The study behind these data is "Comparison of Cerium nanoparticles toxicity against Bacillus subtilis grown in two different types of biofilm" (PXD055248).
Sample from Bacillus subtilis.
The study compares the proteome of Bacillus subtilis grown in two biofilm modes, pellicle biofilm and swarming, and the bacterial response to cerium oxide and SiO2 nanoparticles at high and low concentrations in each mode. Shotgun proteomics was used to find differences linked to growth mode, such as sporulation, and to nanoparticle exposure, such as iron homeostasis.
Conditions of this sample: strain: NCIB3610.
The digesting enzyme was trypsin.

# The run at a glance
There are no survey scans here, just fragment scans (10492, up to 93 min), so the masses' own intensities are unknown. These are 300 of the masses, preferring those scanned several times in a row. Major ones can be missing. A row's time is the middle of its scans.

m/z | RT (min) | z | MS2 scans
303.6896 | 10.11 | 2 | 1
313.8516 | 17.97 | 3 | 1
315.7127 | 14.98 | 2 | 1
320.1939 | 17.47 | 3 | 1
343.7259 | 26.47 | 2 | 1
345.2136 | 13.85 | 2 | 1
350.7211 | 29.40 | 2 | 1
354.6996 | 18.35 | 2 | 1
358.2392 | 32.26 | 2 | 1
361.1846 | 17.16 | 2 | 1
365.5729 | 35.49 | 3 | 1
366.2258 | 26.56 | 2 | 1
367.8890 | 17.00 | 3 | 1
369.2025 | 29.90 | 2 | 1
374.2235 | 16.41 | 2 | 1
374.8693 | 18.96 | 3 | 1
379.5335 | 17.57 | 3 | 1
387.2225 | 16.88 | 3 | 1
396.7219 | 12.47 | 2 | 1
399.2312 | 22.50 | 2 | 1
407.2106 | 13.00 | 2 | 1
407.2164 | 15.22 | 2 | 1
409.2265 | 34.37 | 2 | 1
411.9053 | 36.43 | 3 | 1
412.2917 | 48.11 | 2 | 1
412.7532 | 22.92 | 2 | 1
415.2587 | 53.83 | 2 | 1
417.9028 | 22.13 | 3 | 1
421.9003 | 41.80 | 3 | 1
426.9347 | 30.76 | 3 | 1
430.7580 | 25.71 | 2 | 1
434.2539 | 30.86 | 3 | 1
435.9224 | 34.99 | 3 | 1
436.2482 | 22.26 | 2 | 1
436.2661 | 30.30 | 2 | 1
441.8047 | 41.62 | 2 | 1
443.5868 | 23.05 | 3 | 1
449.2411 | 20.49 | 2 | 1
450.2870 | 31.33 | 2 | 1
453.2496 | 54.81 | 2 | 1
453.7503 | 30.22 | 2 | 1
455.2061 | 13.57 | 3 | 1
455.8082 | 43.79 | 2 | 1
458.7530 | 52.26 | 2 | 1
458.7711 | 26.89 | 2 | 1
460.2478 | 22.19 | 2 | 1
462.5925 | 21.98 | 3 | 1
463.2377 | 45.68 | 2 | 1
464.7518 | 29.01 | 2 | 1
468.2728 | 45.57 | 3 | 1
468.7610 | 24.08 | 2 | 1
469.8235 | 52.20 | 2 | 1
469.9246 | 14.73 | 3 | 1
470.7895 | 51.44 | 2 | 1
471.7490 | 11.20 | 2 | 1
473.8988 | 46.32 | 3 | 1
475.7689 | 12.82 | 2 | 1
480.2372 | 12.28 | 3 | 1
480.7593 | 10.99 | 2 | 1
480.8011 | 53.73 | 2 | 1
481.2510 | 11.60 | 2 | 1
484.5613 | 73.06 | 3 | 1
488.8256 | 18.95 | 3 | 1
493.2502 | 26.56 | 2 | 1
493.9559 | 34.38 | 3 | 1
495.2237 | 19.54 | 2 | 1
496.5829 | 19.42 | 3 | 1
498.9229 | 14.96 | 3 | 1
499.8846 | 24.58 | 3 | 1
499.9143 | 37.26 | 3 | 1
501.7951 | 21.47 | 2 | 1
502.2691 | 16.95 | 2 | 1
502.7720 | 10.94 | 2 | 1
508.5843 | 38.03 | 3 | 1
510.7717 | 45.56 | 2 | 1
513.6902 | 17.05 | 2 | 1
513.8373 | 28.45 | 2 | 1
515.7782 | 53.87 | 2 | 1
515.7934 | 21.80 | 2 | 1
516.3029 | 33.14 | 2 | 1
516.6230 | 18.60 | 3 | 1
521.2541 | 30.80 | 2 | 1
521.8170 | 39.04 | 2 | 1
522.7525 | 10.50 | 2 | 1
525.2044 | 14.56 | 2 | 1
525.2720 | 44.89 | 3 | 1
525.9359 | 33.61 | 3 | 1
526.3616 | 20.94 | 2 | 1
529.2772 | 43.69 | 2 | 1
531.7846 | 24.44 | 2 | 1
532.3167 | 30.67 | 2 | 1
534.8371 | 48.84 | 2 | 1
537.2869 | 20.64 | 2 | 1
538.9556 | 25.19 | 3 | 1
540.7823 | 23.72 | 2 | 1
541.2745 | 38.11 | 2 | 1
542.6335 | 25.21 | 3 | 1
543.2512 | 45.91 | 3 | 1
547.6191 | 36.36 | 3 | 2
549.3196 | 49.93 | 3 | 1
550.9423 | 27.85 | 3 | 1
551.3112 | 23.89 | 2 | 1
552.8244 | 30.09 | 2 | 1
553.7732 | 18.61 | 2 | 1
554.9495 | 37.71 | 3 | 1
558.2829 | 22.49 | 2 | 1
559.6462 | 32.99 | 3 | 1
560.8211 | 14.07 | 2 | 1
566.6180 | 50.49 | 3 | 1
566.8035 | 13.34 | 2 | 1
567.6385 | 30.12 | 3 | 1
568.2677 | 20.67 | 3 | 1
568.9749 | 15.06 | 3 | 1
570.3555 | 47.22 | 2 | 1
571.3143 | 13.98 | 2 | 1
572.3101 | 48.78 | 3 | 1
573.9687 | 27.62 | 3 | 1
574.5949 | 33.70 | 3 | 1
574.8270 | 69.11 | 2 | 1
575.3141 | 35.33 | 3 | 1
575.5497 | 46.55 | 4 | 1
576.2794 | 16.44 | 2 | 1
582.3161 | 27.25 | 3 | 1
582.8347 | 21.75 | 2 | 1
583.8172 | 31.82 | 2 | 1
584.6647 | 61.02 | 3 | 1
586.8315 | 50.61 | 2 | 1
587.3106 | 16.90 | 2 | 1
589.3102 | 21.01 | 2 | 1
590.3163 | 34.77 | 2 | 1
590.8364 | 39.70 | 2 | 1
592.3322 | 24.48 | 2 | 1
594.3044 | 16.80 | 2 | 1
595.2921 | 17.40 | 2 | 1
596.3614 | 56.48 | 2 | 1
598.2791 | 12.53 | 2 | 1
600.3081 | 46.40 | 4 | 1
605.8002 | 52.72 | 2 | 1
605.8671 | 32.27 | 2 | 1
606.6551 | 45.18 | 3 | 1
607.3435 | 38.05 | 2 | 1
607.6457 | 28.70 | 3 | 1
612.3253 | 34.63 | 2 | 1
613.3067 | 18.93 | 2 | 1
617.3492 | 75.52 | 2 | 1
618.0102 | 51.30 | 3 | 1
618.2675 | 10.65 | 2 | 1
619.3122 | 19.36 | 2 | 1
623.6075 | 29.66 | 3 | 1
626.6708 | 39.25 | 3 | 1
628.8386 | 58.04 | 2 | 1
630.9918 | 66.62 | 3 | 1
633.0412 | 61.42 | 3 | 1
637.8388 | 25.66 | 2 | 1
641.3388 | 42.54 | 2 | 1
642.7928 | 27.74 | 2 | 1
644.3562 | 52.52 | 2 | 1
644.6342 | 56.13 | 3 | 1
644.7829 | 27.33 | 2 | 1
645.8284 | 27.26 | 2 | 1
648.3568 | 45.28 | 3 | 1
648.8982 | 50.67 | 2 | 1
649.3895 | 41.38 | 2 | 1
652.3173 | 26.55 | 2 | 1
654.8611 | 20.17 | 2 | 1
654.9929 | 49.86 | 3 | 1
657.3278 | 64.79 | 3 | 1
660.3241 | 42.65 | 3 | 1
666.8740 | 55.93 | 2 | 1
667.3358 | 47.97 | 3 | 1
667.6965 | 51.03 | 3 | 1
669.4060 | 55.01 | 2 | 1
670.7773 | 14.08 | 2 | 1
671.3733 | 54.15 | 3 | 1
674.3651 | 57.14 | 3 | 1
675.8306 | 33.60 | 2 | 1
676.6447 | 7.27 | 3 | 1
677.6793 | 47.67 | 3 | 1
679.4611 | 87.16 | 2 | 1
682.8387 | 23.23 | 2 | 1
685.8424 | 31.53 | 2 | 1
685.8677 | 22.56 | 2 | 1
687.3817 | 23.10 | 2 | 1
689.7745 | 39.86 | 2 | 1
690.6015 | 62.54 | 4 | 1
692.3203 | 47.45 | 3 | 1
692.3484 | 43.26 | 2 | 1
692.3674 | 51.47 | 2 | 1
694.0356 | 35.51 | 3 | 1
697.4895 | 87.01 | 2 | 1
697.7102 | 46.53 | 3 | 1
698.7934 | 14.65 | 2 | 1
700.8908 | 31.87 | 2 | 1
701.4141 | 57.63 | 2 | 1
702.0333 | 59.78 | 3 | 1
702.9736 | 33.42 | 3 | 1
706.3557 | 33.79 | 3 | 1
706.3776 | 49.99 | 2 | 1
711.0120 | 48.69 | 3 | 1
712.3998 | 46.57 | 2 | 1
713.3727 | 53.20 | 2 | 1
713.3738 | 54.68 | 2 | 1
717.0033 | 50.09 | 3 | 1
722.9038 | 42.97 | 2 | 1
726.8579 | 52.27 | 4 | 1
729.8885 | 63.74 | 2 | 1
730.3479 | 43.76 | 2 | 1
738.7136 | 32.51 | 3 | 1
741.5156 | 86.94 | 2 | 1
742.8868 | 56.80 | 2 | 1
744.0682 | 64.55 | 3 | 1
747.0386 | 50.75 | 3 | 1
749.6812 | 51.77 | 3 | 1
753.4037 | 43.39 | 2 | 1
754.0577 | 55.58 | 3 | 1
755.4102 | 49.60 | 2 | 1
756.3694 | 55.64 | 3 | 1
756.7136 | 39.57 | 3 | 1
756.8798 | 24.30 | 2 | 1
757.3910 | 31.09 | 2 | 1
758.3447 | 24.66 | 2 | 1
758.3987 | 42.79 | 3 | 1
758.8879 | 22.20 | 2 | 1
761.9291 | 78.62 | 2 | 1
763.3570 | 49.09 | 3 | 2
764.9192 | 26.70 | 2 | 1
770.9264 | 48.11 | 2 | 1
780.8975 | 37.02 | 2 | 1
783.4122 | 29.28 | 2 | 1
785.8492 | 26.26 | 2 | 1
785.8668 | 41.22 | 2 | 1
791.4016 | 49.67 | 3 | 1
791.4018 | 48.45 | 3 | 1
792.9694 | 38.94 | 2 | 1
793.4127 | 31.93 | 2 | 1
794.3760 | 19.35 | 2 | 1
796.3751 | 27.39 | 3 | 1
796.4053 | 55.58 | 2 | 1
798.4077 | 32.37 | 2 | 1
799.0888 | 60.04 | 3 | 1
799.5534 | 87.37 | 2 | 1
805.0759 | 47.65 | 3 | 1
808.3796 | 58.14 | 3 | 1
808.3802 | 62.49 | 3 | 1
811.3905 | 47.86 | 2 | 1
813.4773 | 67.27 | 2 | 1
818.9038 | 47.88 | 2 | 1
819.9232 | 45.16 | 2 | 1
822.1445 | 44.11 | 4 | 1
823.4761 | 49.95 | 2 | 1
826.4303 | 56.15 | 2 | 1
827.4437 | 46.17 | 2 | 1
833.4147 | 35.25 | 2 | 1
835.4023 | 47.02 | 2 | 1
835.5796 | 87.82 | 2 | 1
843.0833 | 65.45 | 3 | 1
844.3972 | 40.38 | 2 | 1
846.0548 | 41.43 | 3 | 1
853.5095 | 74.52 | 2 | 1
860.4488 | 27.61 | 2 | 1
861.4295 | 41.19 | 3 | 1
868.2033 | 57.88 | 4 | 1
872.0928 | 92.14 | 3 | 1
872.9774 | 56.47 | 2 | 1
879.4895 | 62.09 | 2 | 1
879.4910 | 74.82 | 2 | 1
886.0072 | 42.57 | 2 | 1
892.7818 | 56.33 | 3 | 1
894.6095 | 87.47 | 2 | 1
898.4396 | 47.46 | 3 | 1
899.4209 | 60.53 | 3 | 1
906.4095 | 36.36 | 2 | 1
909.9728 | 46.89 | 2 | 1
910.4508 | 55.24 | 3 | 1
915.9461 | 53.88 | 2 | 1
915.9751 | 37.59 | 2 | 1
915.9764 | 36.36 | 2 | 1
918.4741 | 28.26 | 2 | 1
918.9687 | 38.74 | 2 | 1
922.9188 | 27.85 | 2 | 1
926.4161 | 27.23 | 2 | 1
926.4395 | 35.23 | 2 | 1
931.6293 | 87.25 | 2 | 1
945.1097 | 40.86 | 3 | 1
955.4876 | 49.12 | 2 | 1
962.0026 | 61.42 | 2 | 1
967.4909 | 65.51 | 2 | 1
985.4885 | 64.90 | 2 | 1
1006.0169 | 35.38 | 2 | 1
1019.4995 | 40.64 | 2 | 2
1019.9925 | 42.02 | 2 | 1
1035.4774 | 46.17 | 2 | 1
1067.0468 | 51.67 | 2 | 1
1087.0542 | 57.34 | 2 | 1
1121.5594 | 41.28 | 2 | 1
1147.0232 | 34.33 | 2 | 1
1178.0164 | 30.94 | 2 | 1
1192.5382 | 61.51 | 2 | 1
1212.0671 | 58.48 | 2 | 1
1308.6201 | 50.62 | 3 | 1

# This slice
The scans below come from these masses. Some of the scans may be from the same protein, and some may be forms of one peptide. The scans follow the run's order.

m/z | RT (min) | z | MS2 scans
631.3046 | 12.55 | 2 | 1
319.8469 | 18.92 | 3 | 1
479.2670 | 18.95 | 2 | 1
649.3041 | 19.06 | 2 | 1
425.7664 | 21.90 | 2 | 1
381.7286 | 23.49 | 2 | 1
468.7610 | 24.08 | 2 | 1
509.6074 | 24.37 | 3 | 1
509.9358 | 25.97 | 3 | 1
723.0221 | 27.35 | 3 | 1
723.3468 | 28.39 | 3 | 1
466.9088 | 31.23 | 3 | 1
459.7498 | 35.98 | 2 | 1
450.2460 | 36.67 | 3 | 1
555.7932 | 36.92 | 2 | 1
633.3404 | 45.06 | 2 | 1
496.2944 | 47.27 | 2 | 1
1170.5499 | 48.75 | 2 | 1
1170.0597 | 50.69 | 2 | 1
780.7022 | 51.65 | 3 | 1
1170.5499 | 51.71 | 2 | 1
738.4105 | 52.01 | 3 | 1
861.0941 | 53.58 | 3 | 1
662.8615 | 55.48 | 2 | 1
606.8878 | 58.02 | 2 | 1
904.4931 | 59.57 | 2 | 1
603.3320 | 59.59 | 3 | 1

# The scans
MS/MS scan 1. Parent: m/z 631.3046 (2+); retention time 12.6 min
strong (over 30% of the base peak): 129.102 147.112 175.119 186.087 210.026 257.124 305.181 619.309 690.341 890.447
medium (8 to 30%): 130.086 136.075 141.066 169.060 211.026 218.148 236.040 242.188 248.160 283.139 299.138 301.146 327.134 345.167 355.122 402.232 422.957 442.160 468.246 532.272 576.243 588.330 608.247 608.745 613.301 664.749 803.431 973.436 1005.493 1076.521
Peak labels: 129.102 y1-18, 130.086 y1-17, 147.112 y1, 169.060 b2-17, 186.087 b2, 218.148 y2, 257.124 b3, 301.146 y6-18^2, 355.122 b4-17, 442.160 b5-17, 532.272 y5, 619.309 y6, 690.341 y7, 803.431 y8, 890.447 y9, 1005.493 y10, 1076.521 y11
Candidate: ANADSLASNAEAK
Est. probability: 99%

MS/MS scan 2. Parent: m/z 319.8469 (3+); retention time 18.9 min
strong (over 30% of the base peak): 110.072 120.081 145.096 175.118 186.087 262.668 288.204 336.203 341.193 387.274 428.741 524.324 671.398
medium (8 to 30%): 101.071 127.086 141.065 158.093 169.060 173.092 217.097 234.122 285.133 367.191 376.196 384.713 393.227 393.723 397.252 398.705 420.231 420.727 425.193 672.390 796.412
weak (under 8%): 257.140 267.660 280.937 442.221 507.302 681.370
Peak labels: 110.072 immonium H, 120.081 immonium F, 145.096 a2, 158.093 y1-17, 173.092 b2, 175.118 y1, 186.087 internal AN, 257.140 internal FH-28, 262.668 y4^2, 285.133 internal FH, 288.204 y2, 336.203 y5^2, 384.713 y6-17^2, 387.274 y3, 393.227 y6^2, 420.231 y7-17^2, 428.741 y7^2, 507.302 y4-17, 524.324 y4, 671.398 y5
Candidate: TANFHVLR
Est. probability: 99%

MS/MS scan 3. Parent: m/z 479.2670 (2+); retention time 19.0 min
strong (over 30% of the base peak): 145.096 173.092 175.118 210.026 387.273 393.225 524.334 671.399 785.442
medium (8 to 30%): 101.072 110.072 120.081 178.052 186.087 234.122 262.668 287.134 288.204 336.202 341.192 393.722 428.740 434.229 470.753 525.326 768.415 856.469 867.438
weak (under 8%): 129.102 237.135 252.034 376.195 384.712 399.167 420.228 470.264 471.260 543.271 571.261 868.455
The same neutral mass as scan 2, in a different charge state and at about the same time. Recurring here: that scan's y2, y3, y4, y4^2, y5, y5^2, y6^2 and y7^2.
Peak labels: 110.072 immonium H, 120.081 immonium F, 145.096 a2, 173.092 b2, 175.118 y1, 186.087 internal AN, 237.135 internal HV, 262.668 y4^2, 287.134 b3, 288.204 y2, 336.202 y5^2, 384.712 y6-17^2, 387.273 y3, 393.225 y6^2, 420.228 y7-17^2, 428.740 y7^2, 470.264 prec-18^2, 470.753 prec-17^2, 524.334 y4, 571.261 b5, 671.399 y5, 768.415 y6-17, 785.442 y6, 856.469 y7
Candidate: TANFHVLR
Est. probability: 99%

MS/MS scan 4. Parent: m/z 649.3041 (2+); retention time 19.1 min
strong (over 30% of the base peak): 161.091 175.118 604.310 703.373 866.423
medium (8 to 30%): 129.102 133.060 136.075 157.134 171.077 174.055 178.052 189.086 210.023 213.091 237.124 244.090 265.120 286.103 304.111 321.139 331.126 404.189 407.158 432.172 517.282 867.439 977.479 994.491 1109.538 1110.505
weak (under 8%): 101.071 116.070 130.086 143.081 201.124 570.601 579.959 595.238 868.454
Peak labels: 101.071 immonium Q, 136.075 immonium Y, 161.091 a2, 171.077 b2-18, 175.118 y1, 189.086 b2, 201.124 internal SL, 286.103 b3-18, 304.111 b3, 331.126 internal SDQ, 404.189 y3, 407.158 internal DQY, 432.172 b4, 517.282 y4, 595.238 b5, 604.310 y5, 703.373 y6, 866.423 y7, 977.479 y8-17, 994.491 y8, 1109.538 y9
Candidate: TSDQYVSLNDR
Est. probability: 99%

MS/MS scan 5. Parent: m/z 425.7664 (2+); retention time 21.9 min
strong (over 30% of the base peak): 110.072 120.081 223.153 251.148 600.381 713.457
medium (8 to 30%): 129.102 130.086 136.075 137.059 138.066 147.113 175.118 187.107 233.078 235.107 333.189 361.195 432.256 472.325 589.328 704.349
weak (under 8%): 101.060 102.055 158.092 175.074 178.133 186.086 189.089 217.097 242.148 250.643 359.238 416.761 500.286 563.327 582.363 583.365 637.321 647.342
Peak labels: no assignments
Candidate: unknown

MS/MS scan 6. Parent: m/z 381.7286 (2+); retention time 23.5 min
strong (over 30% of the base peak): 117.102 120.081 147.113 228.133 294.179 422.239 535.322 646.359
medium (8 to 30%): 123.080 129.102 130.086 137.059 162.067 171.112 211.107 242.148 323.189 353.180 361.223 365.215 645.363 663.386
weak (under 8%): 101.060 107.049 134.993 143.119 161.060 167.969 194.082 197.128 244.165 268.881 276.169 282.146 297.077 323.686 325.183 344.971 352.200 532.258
Peak labels: 120.081 immonium F, 129.102 y1-18, 130.086 y1-17, 143.119 internal IG-28, 147.113 y1, 171.112 internal IG, 211.107 b2-17, 228.133 b2, 242.148 internal QI, 276.169 y2-18, 294.179 y2, 323.686 y6-17^2, 365.215 y3, 422.239 y4, 535.322 y5, 646.359 y6-17, 663.386 y6
Candidate: VQIGAFK
Est. probability: 99%

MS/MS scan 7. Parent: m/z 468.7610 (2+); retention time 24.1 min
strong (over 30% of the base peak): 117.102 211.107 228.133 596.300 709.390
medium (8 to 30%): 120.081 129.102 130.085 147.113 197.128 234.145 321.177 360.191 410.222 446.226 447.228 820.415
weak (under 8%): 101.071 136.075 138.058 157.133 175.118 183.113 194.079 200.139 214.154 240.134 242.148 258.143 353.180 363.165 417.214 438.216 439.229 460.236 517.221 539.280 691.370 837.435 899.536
Peak labels: 101.071 immonium Q, 120.081 immonium F, 129.102 y1-18, 130.085 y1-17, 147.113 y1, 200.139 a2, 211.107 b2-17, 214.154 internal QI-28, 228.133 b2, 234.145 y2, 242.148 internal QI, 321.177 y3, 363.165 internal GAFS, 410.222 y8-18^2, 539.280 y5, 596.300 y6, 691.370 y7-18, 709.390 y7, 820.415 y8-17, 837.435 y8
Candidate: VQIGAFSSK
Est. probability: 99%

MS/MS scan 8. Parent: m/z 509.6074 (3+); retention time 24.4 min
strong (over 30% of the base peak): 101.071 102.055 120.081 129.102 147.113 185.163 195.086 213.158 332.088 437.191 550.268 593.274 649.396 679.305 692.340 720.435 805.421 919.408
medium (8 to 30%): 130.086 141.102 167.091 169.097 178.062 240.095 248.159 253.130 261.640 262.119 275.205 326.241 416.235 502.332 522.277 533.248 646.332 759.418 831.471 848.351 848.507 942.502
Peak labels: 101.071 immonium Q, 102.055 immonium E, 120.081 immonium F, 129.102 y1-18, 130.086 y1-17, 147.113 y1, 167.091 a2, 195.086 b2, 275.205 y2, 416.235 y7-17^2, 437.191 b5, 502.332 y4, 522.277 a6, 533.248 b6-17, 550.268 b6, 649.396 y5, 679.305 b7, 720.435 y6, 831.471 y7-17
Candidate: GHANGLEQAFNLKK
Est. probability: 99%

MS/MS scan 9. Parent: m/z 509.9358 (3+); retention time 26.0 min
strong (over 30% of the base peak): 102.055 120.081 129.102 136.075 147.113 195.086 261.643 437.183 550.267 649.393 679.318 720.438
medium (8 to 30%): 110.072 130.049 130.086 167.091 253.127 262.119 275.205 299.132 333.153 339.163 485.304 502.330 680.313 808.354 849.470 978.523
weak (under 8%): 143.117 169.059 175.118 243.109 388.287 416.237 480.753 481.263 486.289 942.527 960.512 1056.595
Against scan 8, the neutral mass is about 0.99 Da heavier. Recurring here: that scan's b5, b6, b7, y1, y2, y4, y5 and y6.
Peak labels: 102.055 immonium E, 110.072 immonium H, 120.081 immonium F, 129.102 y1-18, 130.086 y1-17, 147.113 y1, 167.091 a2, 195.086 b2, 243.109 internal ANG, 275.205 y2, 333.153 internal AFN, 388.287 y3, 437.183 b5, 480.753 y8-18^2, 485.304 y4-17, 502.330 y4, 550.267 b6, 649.393 y5, 679.318 b7, 720.438 y6, 808.354 b8, 849.470 y7, 960.512 y8-18, 978.523 y8
Candidate: GHANGLEQ(+0.98)AFNLKK
Est. probability: 99%

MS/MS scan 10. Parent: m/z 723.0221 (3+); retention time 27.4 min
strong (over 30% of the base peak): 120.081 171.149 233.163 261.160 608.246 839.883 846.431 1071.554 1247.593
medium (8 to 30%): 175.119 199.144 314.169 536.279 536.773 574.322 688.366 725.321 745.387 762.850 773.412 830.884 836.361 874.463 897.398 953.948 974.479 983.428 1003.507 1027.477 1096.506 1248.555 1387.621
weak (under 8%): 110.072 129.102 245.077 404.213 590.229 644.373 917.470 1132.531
Peak labels: 110.072 immonium H, 120.081 immonium F, 129.102 y1-18, 233.163 a2, 261.160 b2, 404.213 y3, 536.279 y11^2, 574.322 y5, 688.366 y6, 745.387 y7, 762.850 y16^2, 830.884 y18-18^2, 839.883 y18^2, 846.431 y8, 897.398 y19^2, 917.470 y9, 953.948 y20^2, 974.479 y10, 1027.477 y21^2, 1071.554 y11, 1096.506 b11, 1387.621 y15
Candidate: IFIDPGHGGSDPGATGNGLQEK
Est. probability: 99%

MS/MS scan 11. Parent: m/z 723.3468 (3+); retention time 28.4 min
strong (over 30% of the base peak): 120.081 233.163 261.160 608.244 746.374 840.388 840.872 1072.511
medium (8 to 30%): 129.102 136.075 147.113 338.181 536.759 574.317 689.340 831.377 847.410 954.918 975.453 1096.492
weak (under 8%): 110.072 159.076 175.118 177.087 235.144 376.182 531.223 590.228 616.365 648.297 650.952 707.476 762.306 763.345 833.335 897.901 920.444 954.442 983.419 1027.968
Relative to scan 10, this peptide measures about 0.97 Da heavier. Recurring here: that scan's b2, b11 and y5. Shifted by that mass, divided by the ion's charge: scan 10's y6 to 689.340, y7 to 746.374, y8 to 847.410, y11 to 1072.511, y11^2 to 536.759.
Peak labels: 110.072 immonium H, 120.081 immonium F, 129.102 y1-18, 147.113 y1, 159.076 internal TG, 233.163 a2, 261.160 b2, 536.759 y11^2, 574.317 y5, 689.340 y6, 746.374 y7, 763.345 y16^2, 831.377 y18-18^2, 840.388 y18^2, 847.410 y8, 897.901 y19^2, 954.442 y20^2, 1027.968 y21^2, 1072.511 y11, 1096.492 b11
Candidate: IFIDPGHGGSDPGATGN(+0.98)GLQEK
Est. probability: 95%

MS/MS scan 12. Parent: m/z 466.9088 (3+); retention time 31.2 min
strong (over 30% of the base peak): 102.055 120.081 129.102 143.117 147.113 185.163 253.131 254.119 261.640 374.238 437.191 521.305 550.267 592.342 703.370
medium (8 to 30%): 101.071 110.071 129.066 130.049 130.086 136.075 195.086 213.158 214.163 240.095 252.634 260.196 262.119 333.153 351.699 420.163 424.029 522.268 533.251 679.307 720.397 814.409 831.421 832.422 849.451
Compared with scan 8, this peptide measures about 128.10 Da lighter. Shared peaks include that scan's b2, b5, b6, b7 and y1. Shifted by that mass: that scan's y4 to 374.238 (y3 here), y5 to 521.305 (y4 here), y6 to 592.342 (y5 here).
Peak labels: 101.071 immonium Q, 102.055 immonium E, 110.071 immonium H, 120.081 immonium F, 129.102 y1-18, 130.086 y1-17, 147.113 y1, 195.086 b2, 260.196 y2, 262.119 internal FN, 333.153 internal AFN, 374.238 y3, 420.163 b5-17, 437.191 b5, 521.305 y4, 533.251 b6-17, 550.267 b6, 592.342 y5, 679.307 b7, 703.370 y6-17, 720.397 y6, 831.421 y7-18, 832.422 y7-17, 849.451 y7
Candidate: GHANGLEQAFNLK
Est. probability: 99%

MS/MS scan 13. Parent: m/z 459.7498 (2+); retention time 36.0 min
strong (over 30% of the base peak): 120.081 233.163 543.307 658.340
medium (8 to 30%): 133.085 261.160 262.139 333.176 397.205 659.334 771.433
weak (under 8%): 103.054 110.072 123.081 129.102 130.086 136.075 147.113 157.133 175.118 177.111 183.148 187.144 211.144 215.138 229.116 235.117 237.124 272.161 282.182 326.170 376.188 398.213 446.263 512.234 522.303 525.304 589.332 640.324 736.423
Peak labels: 120.081 immonium F, 129.102 y1-18, 130.086 y1-17, 147.113 y1, 183.148 internal PL-28, 211.144 internal PL, 229.116 internal LD, 233.163 a2, 261.160 b2, 262.139 y2, 272.161 y5^2, 282.182 internal PLA, 326.170 internal LDP, 333.176 y3, 376.188 b3, 397.205 internal DPLA, 446.263 y4, 525.304 y5-18, 543.307 y5, 640.324 y6-18, 658.340 y6, 771.433 y7
Candidate: FLDPLADK
Est. probability: 99%

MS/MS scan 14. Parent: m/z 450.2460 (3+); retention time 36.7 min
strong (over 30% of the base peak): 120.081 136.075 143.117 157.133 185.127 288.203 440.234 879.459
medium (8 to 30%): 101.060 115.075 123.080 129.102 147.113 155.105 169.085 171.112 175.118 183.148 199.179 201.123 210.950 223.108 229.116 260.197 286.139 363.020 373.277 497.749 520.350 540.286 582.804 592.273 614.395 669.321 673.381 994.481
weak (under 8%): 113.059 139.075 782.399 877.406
Peak labels: 143.117 internal LG-28, 157.133 a2, 171.112 internal LG, 175.118 y1, 185.127 b2, 201.123 internal ID-28, 229.116 internal ID, 286.139 internal GID, 288.203 y2, 440.234 y7^2, 497.749 y8^2, 540.286 y4, 582.804 y10^2, 592.273 internal PLEHD, 669.321 y5, 782.399 y6, 879.459 y7, 994.481 y8
Candidate: ALGIDPLEHDIR
Est. probability: 99%

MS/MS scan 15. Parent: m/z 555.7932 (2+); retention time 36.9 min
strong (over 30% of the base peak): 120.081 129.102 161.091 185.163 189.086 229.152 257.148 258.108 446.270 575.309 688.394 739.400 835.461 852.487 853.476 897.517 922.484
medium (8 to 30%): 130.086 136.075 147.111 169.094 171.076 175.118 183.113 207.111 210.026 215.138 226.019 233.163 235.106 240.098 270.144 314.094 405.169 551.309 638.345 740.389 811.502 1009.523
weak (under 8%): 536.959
Peak labels: 120.081 immonium F, 161.091 a2, 171.076 b2-18, 175.118 y1, 189.086 b2, 207.111 internal SF-28, 235.106 internal SF, 258.108 b3-18, 405.169 b4-18, 446.270 y4, 575.309 y5, 688.394 y6, 835.461 y7, 922.484 y8, 1009.523 y9
Candidate: TSSFIQ(+0.98)SLAR
Est. probability: 99%

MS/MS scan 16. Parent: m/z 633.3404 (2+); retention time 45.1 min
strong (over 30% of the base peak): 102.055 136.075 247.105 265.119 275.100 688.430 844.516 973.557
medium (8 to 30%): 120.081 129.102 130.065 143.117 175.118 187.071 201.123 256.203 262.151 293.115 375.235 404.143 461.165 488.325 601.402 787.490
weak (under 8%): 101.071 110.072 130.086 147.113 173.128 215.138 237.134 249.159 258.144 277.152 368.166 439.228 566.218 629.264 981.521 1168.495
Peak labels: 102.055 a1, 136.075 immonium Y, 173.128 internal SL-28, 175.118 y1, 187.071 internal EG, 201.123 internal SL, 262.151 y2, 265.119 a2, 275.100 b2-18, 293.115 b2, 375.235 y3, 404.143 b3-18, 461.165 b4-18, 488.325 y4, 601.402 y5, 688.430 y6, 787.490 y7, 844.516 y8, 973.557 y9
Candidate: EYEGVSLLLSR
Est. probability: 99%

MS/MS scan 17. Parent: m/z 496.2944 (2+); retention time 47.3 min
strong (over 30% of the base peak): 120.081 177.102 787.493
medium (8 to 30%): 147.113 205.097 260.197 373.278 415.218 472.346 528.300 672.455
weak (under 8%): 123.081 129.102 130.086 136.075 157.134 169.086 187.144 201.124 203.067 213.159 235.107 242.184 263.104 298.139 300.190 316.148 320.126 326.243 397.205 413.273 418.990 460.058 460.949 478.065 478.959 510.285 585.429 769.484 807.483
Peak labels: 120.081 immonium F, 129.102 y1-18, 130.086 y1-17, 147.113 y1, 177.102 a2, 201.124 internal SI, 203.067 internal DS, 205.097 b2, 213.159 internal IV, 235.107 internal FD-28, 242.184 y2-18, 260.197 y2, 263.104 internal FD, 298.139 internal DSI-18, 300.190 internal SIV, 316.148 internal DSI, 320.126 b3, 326.243 internal IVL, 373.278 y3, 413.273 internal SIVL, 415.218 internal DSIV, 472.346 y4, 585.429 y5, 672.455 y6, 769.484 y7-18, 787.493 y7
Candidate: GFDSIVLLK
Est. probability: 99%

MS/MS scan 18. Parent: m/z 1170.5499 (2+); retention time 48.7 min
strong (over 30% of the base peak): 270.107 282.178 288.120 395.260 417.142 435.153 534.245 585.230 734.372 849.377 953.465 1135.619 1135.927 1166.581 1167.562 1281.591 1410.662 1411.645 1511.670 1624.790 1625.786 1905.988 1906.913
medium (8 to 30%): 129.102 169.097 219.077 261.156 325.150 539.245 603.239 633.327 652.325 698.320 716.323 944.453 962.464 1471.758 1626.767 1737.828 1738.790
Peak labels: 129.102 y1-18, 169.097 internal PA, 219.077 internal AM(+15.99), 261.156 y2, 270.107 b3-18, 282.178 internal PAL, 288.120 b3, 417.142 b4-18, 435.153 b4, 534.245 y5, 539.245 b6-64, 585.230 b6-18, 603.239 b6, 633.327 y6, 652.325 b7-64, 698.320 b7-18, 716.323 b7, 734.372 y7, 944.453 y9-18, 953.465 y18^2, 962.464 y9, 1166.581 y11, 1281.591 y12, 1410.662 y13, 1511.670 y14, 1624.790 y15, 1625.786 y15 M+1, 1737.828 y16
Candidate: ESAM(+15.99)PALLTEN(+0.98)GFIDTVSDANK
Est. probability: 95%

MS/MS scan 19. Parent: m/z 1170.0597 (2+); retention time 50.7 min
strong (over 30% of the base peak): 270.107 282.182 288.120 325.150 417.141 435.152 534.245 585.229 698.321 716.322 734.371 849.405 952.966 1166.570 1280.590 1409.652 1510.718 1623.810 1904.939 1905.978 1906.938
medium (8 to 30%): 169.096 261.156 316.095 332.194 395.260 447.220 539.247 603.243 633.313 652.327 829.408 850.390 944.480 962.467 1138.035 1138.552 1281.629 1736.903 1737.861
Against scan 18, this peptide measures about 0.98 Da lighter. Shared peaks include that scan's b6, b7, y2, y5, y6, y7, y9 and y11. Shifted by that mass, divided by the ion's charge: scan 18's y12 to 1280.590, y13 to 1409.652, y14 to 1510.718, y15 to 1623.810, y18^2 to 952.966.
Peak labels: 169.096 internal PA, 261.156 y2, 270.107 b3-18, 282.182 internal PAL, 288.120 b3, 332.194 y3, 417.141 b4-18, 435.152 b4, 447.220 y4, 534.245 y5, 539.247 b6-64, 585.229 b6-18, 603.243 b6, 633.313 y6, 652.327 b7-64, 698.321 b7-18, 716.322 b7, 734.371 y7, 829.408 b8, 849.405 y8, 944.480 y9-18, 952.966 y18^2, 962.467 y9, 1166.570 y11, 1280.590 y12, 1409.652 y13, 1510.718 y14, 1623.810 y15, 1736.903 y16, 1904.939 y18
Candidate: ESAM(+15.99)PALLTENGFIDTVSDANK
Est. probability: 99%

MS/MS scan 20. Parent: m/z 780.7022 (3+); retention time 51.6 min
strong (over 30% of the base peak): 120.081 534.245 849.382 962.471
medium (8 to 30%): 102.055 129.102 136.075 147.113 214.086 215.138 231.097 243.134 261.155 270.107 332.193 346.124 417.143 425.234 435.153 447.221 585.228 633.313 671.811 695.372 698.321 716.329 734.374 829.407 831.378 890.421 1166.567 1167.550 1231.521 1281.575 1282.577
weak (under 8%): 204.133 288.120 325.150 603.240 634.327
The same neutral mass as scan 18, at another charge, but 3 min later. Recurring here: scan 18's b7, y2, y5, y6, y7, y9, y11 and y12.
Peak labels: 102.055 a1, 120.081 immonium F, 129.102 y1-18, 147.113 y1, 215.138 internal LT, 231.097 internal TE, 261.155 y2, 270.107 b3-18, 288.120 b3, 332.193 y3, 346.124 internal TEN(+0.98), 417.143 b4-18, 435.153 b4, 447.221 y4, 534.245 y5, 585.228 b6-18, 603.240 b6, 633.313 y6, 698.321 b7-18, 716.329 b7, 734.374 y7, 829.407 b8, 831.378 y8-18, 849.382 y8, 962.471 y9, 1166.567 y11, 1167.550 b12-64, 1281.575 y12, 1282.577 y12 M+1
Candidate: ESAM(+15.99)PALLTEN(+0.98)GFIDTVSDANK
Est. probability: 90%

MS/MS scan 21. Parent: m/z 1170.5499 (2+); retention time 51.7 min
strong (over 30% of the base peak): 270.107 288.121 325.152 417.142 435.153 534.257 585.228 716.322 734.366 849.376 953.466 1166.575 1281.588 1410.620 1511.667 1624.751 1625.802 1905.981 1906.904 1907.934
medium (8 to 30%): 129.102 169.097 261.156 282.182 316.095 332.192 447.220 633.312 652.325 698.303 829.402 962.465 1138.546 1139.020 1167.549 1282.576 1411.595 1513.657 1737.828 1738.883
Same precursor as scan 18, but 3 min later. The peaks in common include scan 18's y6, y7, y9, y11, y12, y14, y16 and y18^2.
Peak labels: 129.102 y1-18, 169.097 internal PA, 261.156 y2, 270.107 b3-18, 288.121 b3, 332.192 y3, 417.142 b4-18, 435.153 b4, 447.220 y4, 534.257 y5, 585.228 b6-18, 633.312 y6, 652.325 b7-64, 698.303 b7-18, 716.322 b7, 734.366 y7, 829.402 b8, 849.376 y8, 953.466 y18^2, 962.465 y9, 1138.546 prec-64^2, 1166.575 y11, 1167.549 b12-64, 1281.588 y12, 1410.620 y13, 1511.667 y14, 1624.751 y15, 1737.828 y16, 1905.981 y18
Candidate: ESAM(+15.99)PALLTEN(+0.98)GFIDTVSDANK
Est. probability: 95%

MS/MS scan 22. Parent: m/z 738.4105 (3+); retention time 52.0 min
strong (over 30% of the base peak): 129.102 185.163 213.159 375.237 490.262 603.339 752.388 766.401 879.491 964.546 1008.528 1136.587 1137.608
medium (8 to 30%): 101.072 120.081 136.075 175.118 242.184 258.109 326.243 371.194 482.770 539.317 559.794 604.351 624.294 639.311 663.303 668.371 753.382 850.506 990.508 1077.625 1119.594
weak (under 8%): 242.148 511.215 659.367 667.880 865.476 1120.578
Peak labels: 101.072 immonium Q, 136.075 immonium Y, 175.118 y1, 185.163 a2, 213.159 b2, 242.148 internal IQ, 242.184 internal IK, 258.109 internal QE, 326.243 b3, 371.194 internal IQE, 375.237 y3, 482.770 b9^2, 490.262 y4, 511.215 internal PSPDN, 539.317 b10^2, 559.794 y9-18^2, 603.339 y5, 624.294 internal PSPDNI, 659.367 b12-17^2, 667.880 b12^2, 766.401 y6, 850.506 b8, 879.491 y7, 964.546 b9, 990.508 y8-18, 1008.528 y8, 1077.625 b10, 1136.587 y9
Candidate: VIIKPSPDNIQELYLDSLR
Est. probability: 99%

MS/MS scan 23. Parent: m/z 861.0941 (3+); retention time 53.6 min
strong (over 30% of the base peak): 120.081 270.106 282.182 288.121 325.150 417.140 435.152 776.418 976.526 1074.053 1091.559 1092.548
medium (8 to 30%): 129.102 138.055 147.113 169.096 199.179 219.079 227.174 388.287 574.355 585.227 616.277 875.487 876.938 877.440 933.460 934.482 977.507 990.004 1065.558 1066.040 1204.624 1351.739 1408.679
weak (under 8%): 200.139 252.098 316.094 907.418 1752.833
Compared with scan 18, this peptide measures about 241.18 Da heavier. The peaks in common include that scan's b3 and b4. Shifted by that mass, divided by the ion's charge: scan 18's y14 to 1752.833 (y16 here), y18^2 to 1074.053 (y20^2 here).
Peak labels: 120.081 immonium F, 129.102 y1-18, 147.113 y1, 169.096 internal PA, 199.179 internal LL-28, 219.079 internal AM(+15.99), 227.174 internal LL, 270.106 b3-18, 282.182 internal PAL, 288.121 b3, 388.287 y3, 417.140 b4-18, 435.152 b4, 574.355 y5, 585.227 b6-18, 776.418 y7, 875.487 y8, 876.938 y16^2, 877.440 y16^2 M+1, 933.460 y17^2, 976.526 y9, 990.004 y18^2, 1065.558 y20-17^2, 1074.053 y20^2, 1091.559 y10, 1204.624 y11, 1752.833 y16
Candidate: ESAM(+15.99)PALLTENGFIDTVSDAN(+0.98)KLK
Est. probability: 98%

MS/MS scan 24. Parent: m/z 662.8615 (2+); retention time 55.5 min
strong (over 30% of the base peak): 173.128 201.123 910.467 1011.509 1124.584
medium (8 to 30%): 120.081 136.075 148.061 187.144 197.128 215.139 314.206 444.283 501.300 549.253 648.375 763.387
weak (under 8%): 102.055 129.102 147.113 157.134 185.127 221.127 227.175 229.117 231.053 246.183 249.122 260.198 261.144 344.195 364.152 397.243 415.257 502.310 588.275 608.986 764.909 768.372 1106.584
Peak labels: 120.081 immonium F, 129.102 y1-18, 147.113 y1, 173.128 a2, 187.144 internal IT-28, 197.128 internal IT-18, 201.123 b2, 215.139 internal IT, 221.127 internal TF-28, 227.175 internal II, 249.122 internal TF, 260.198 y2, 314.206 b3, 364.152 internal TFD, 397.243 b4-18, 415.257 b4, 444.283 y4, 501.300 y5, 648.375 y6, 763.387 y7, 910.467 y8, 1011.509 y9, 1106.584 y10-18, 1124.584 y10
Candidate: SIITFDFGPSIK
Est. probability: 99%

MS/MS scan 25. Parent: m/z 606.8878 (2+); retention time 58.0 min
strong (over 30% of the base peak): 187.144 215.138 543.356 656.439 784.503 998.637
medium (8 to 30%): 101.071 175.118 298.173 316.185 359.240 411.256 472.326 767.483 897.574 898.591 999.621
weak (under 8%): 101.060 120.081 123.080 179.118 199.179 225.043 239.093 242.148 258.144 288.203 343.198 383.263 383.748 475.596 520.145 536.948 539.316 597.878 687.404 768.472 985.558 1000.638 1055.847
Peak labels: 101.071 immonium Q, 175.118 y1, 187.144 a2, 215.138 b2, 242.148 internal LQ, 288.203 y2, 298.173 b3-18, 316.185 b3, 343.198 internal TLQ, 359.240 y3, 411.256 b4-18, 472.326 y4, 539.316 b5-18, 543.356 y5, 597.878 prec-18^2, 656.439 y6, 767.483 y7-17, 784.503 y7, 897.574 y8, 998.637 y9
Candidate: TLTLQIALALR
Est. probability: 99%

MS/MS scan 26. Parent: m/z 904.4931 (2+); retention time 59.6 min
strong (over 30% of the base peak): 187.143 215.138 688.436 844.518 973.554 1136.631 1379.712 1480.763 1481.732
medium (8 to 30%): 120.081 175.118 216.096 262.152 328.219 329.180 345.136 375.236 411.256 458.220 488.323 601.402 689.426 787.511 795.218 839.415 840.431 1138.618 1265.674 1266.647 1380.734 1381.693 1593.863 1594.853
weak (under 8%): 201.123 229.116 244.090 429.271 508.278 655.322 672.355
Compared with scan 16, this peptide measures about 542.31 Da heavier. Shared peaks include that scan's y1, y2, y3, y4, y5, y6, y8 and y9.
Peak labels: 175.118 y1, 187.143 a2, 201.123 internal SL, 215.138 b2, 216.096 internal TN, 262.152 y2, 328.219 b3, 329.180 internal LTN, 375.236 y3, 411.256 b4-18, 429.271 b4, 488.323 y4, 601.402 y5, 655.322 b6-17, 672.355 b6, 688.436 y6, 787.511 y7, 844.518 y8, 973.554 y9, 1136.631 y10, 1265.674 y11, 1379.712 y12, 1480.763 y13, 1593.863 y14, 1594.853 y14 M+1
Candidate: TILTNEYEGVSLLLSR
Est. probability: 99%

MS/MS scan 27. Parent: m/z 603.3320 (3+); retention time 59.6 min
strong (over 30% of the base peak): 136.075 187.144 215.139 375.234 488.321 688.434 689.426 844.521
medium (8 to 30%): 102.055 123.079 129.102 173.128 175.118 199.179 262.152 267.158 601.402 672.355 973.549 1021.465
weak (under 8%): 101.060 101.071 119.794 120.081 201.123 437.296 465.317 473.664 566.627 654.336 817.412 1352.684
The same neutral mass as scan 26, at another charge and at about the same time. Shared peaks include that scan's b6, y1, y2, y3, y4, y5, y6 and y8.
Peak labels: 102.055 immonium E, 136.075 immonium Y, 173.128 internal SL-28, 175.118 y1, 187.144 a2, 201.123 internal SL, 215.139 b2, 262.152 y2, 375.234 y3, 488.321 y4, 601.402 y5, 654.336 b6-18, 672.355 b6, 688.434 y6, 817.412 b7-18, 844.521 y8
Candidate: TILTNEYEGVSLLLSR
Est. probability: 99%

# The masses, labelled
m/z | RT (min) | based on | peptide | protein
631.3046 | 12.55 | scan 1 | ANADSLASNAEAK | cwlC
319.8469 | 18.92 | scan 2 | TANFHVLR | cwlC
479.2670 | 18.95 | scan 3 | TANFHVLR | cwlC
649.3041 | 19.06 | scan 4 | TSDQYVSLNDR | cwlC
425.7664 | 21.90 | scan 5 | no label | -
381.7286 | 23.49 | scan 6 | VQIGAFK | cwlC
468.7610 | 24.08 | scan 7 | VQIGAFSSK | cwlC
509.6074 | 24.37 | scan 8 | GHANGLEQAFNLKK | cwlC
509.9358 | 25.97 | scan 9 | GHANGLEQ(+0.98)AFNLKK | cwlC
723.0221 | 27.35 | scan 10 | IFIDPGHGGSDPGATGNGLQEK | cwlC
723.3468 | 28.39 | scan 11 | IFIDPGHGGSDPGATGN(+0.98)GLQEK | cwlC
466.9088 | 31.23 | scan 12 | GHANGLEQAFNLK | cwlC
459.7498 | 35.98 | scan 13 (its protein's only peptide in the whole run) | FLDPLADK | pgsA (rests on one peptide)
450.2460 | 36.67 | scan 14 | ALGIDPLEHDIR | glyQ
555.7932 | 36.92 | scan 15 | TSSFIQ(+0.98)SLAR | cwlC
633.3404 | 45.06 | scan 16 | EYEGVSLLLSR | cwlC
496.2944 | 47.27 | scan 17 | GFDSIVLLK | cwlC
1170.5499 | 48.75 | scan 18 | ESAM(+15.99)PALLTEN(+0.98)GFIDTVSDANK | cwlC
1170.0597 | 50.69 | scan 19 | ESAM(+15.99)PALLTENGFIDTVSDANK | cwlC
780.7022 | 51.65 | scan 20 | ESAM(+15.99)PALLTEN(+0.98)GFIDTVSDANK | cwlC
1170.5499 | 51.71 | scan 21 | ESAM(+15.99)PALLTEN(+0.98)GFIDTVSDANK | cwlC
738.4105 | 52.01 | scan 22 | VIIKPSPDNIQELYLDSLR | glyQ
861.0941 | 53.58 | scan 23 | ESAM(+15.99)PALLTENGFIDTVSDAN(+0.98)KLK | cwlC
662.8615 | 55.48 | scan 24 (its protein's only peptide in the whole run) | SIITFDFGPSIK | dppB (rests on one peptide)
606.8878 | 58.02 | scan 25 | TLTLQIALALR | cwlC
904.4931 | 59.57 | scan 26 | TILTNEYEGVSLLLSR | cwlC
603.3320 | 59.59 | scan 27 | TILTNEYEGVSLLLSR | cwlC

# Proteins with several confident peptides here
- Scans 1, 2, 3, 4, 6, 7, 8, 9, 10, 11, 12, 15, 16, 17, 18, 19, 20, 21, 23, 25, 26 and 27: 15 peptides of Sporulation-specific N-acetylmuramoyl-L-alanine amidase (cwlC, Q06320). These scans cover residues 4-63, 124-179, 188-194, 197-218 and 224-232 of its 255 residues.
- Scans 14 and 22: 2 peptides of Glycine--tRNA ligase alpha subunit (glyQ, P54380). These scans cover residues 79-109 of its 295 residues.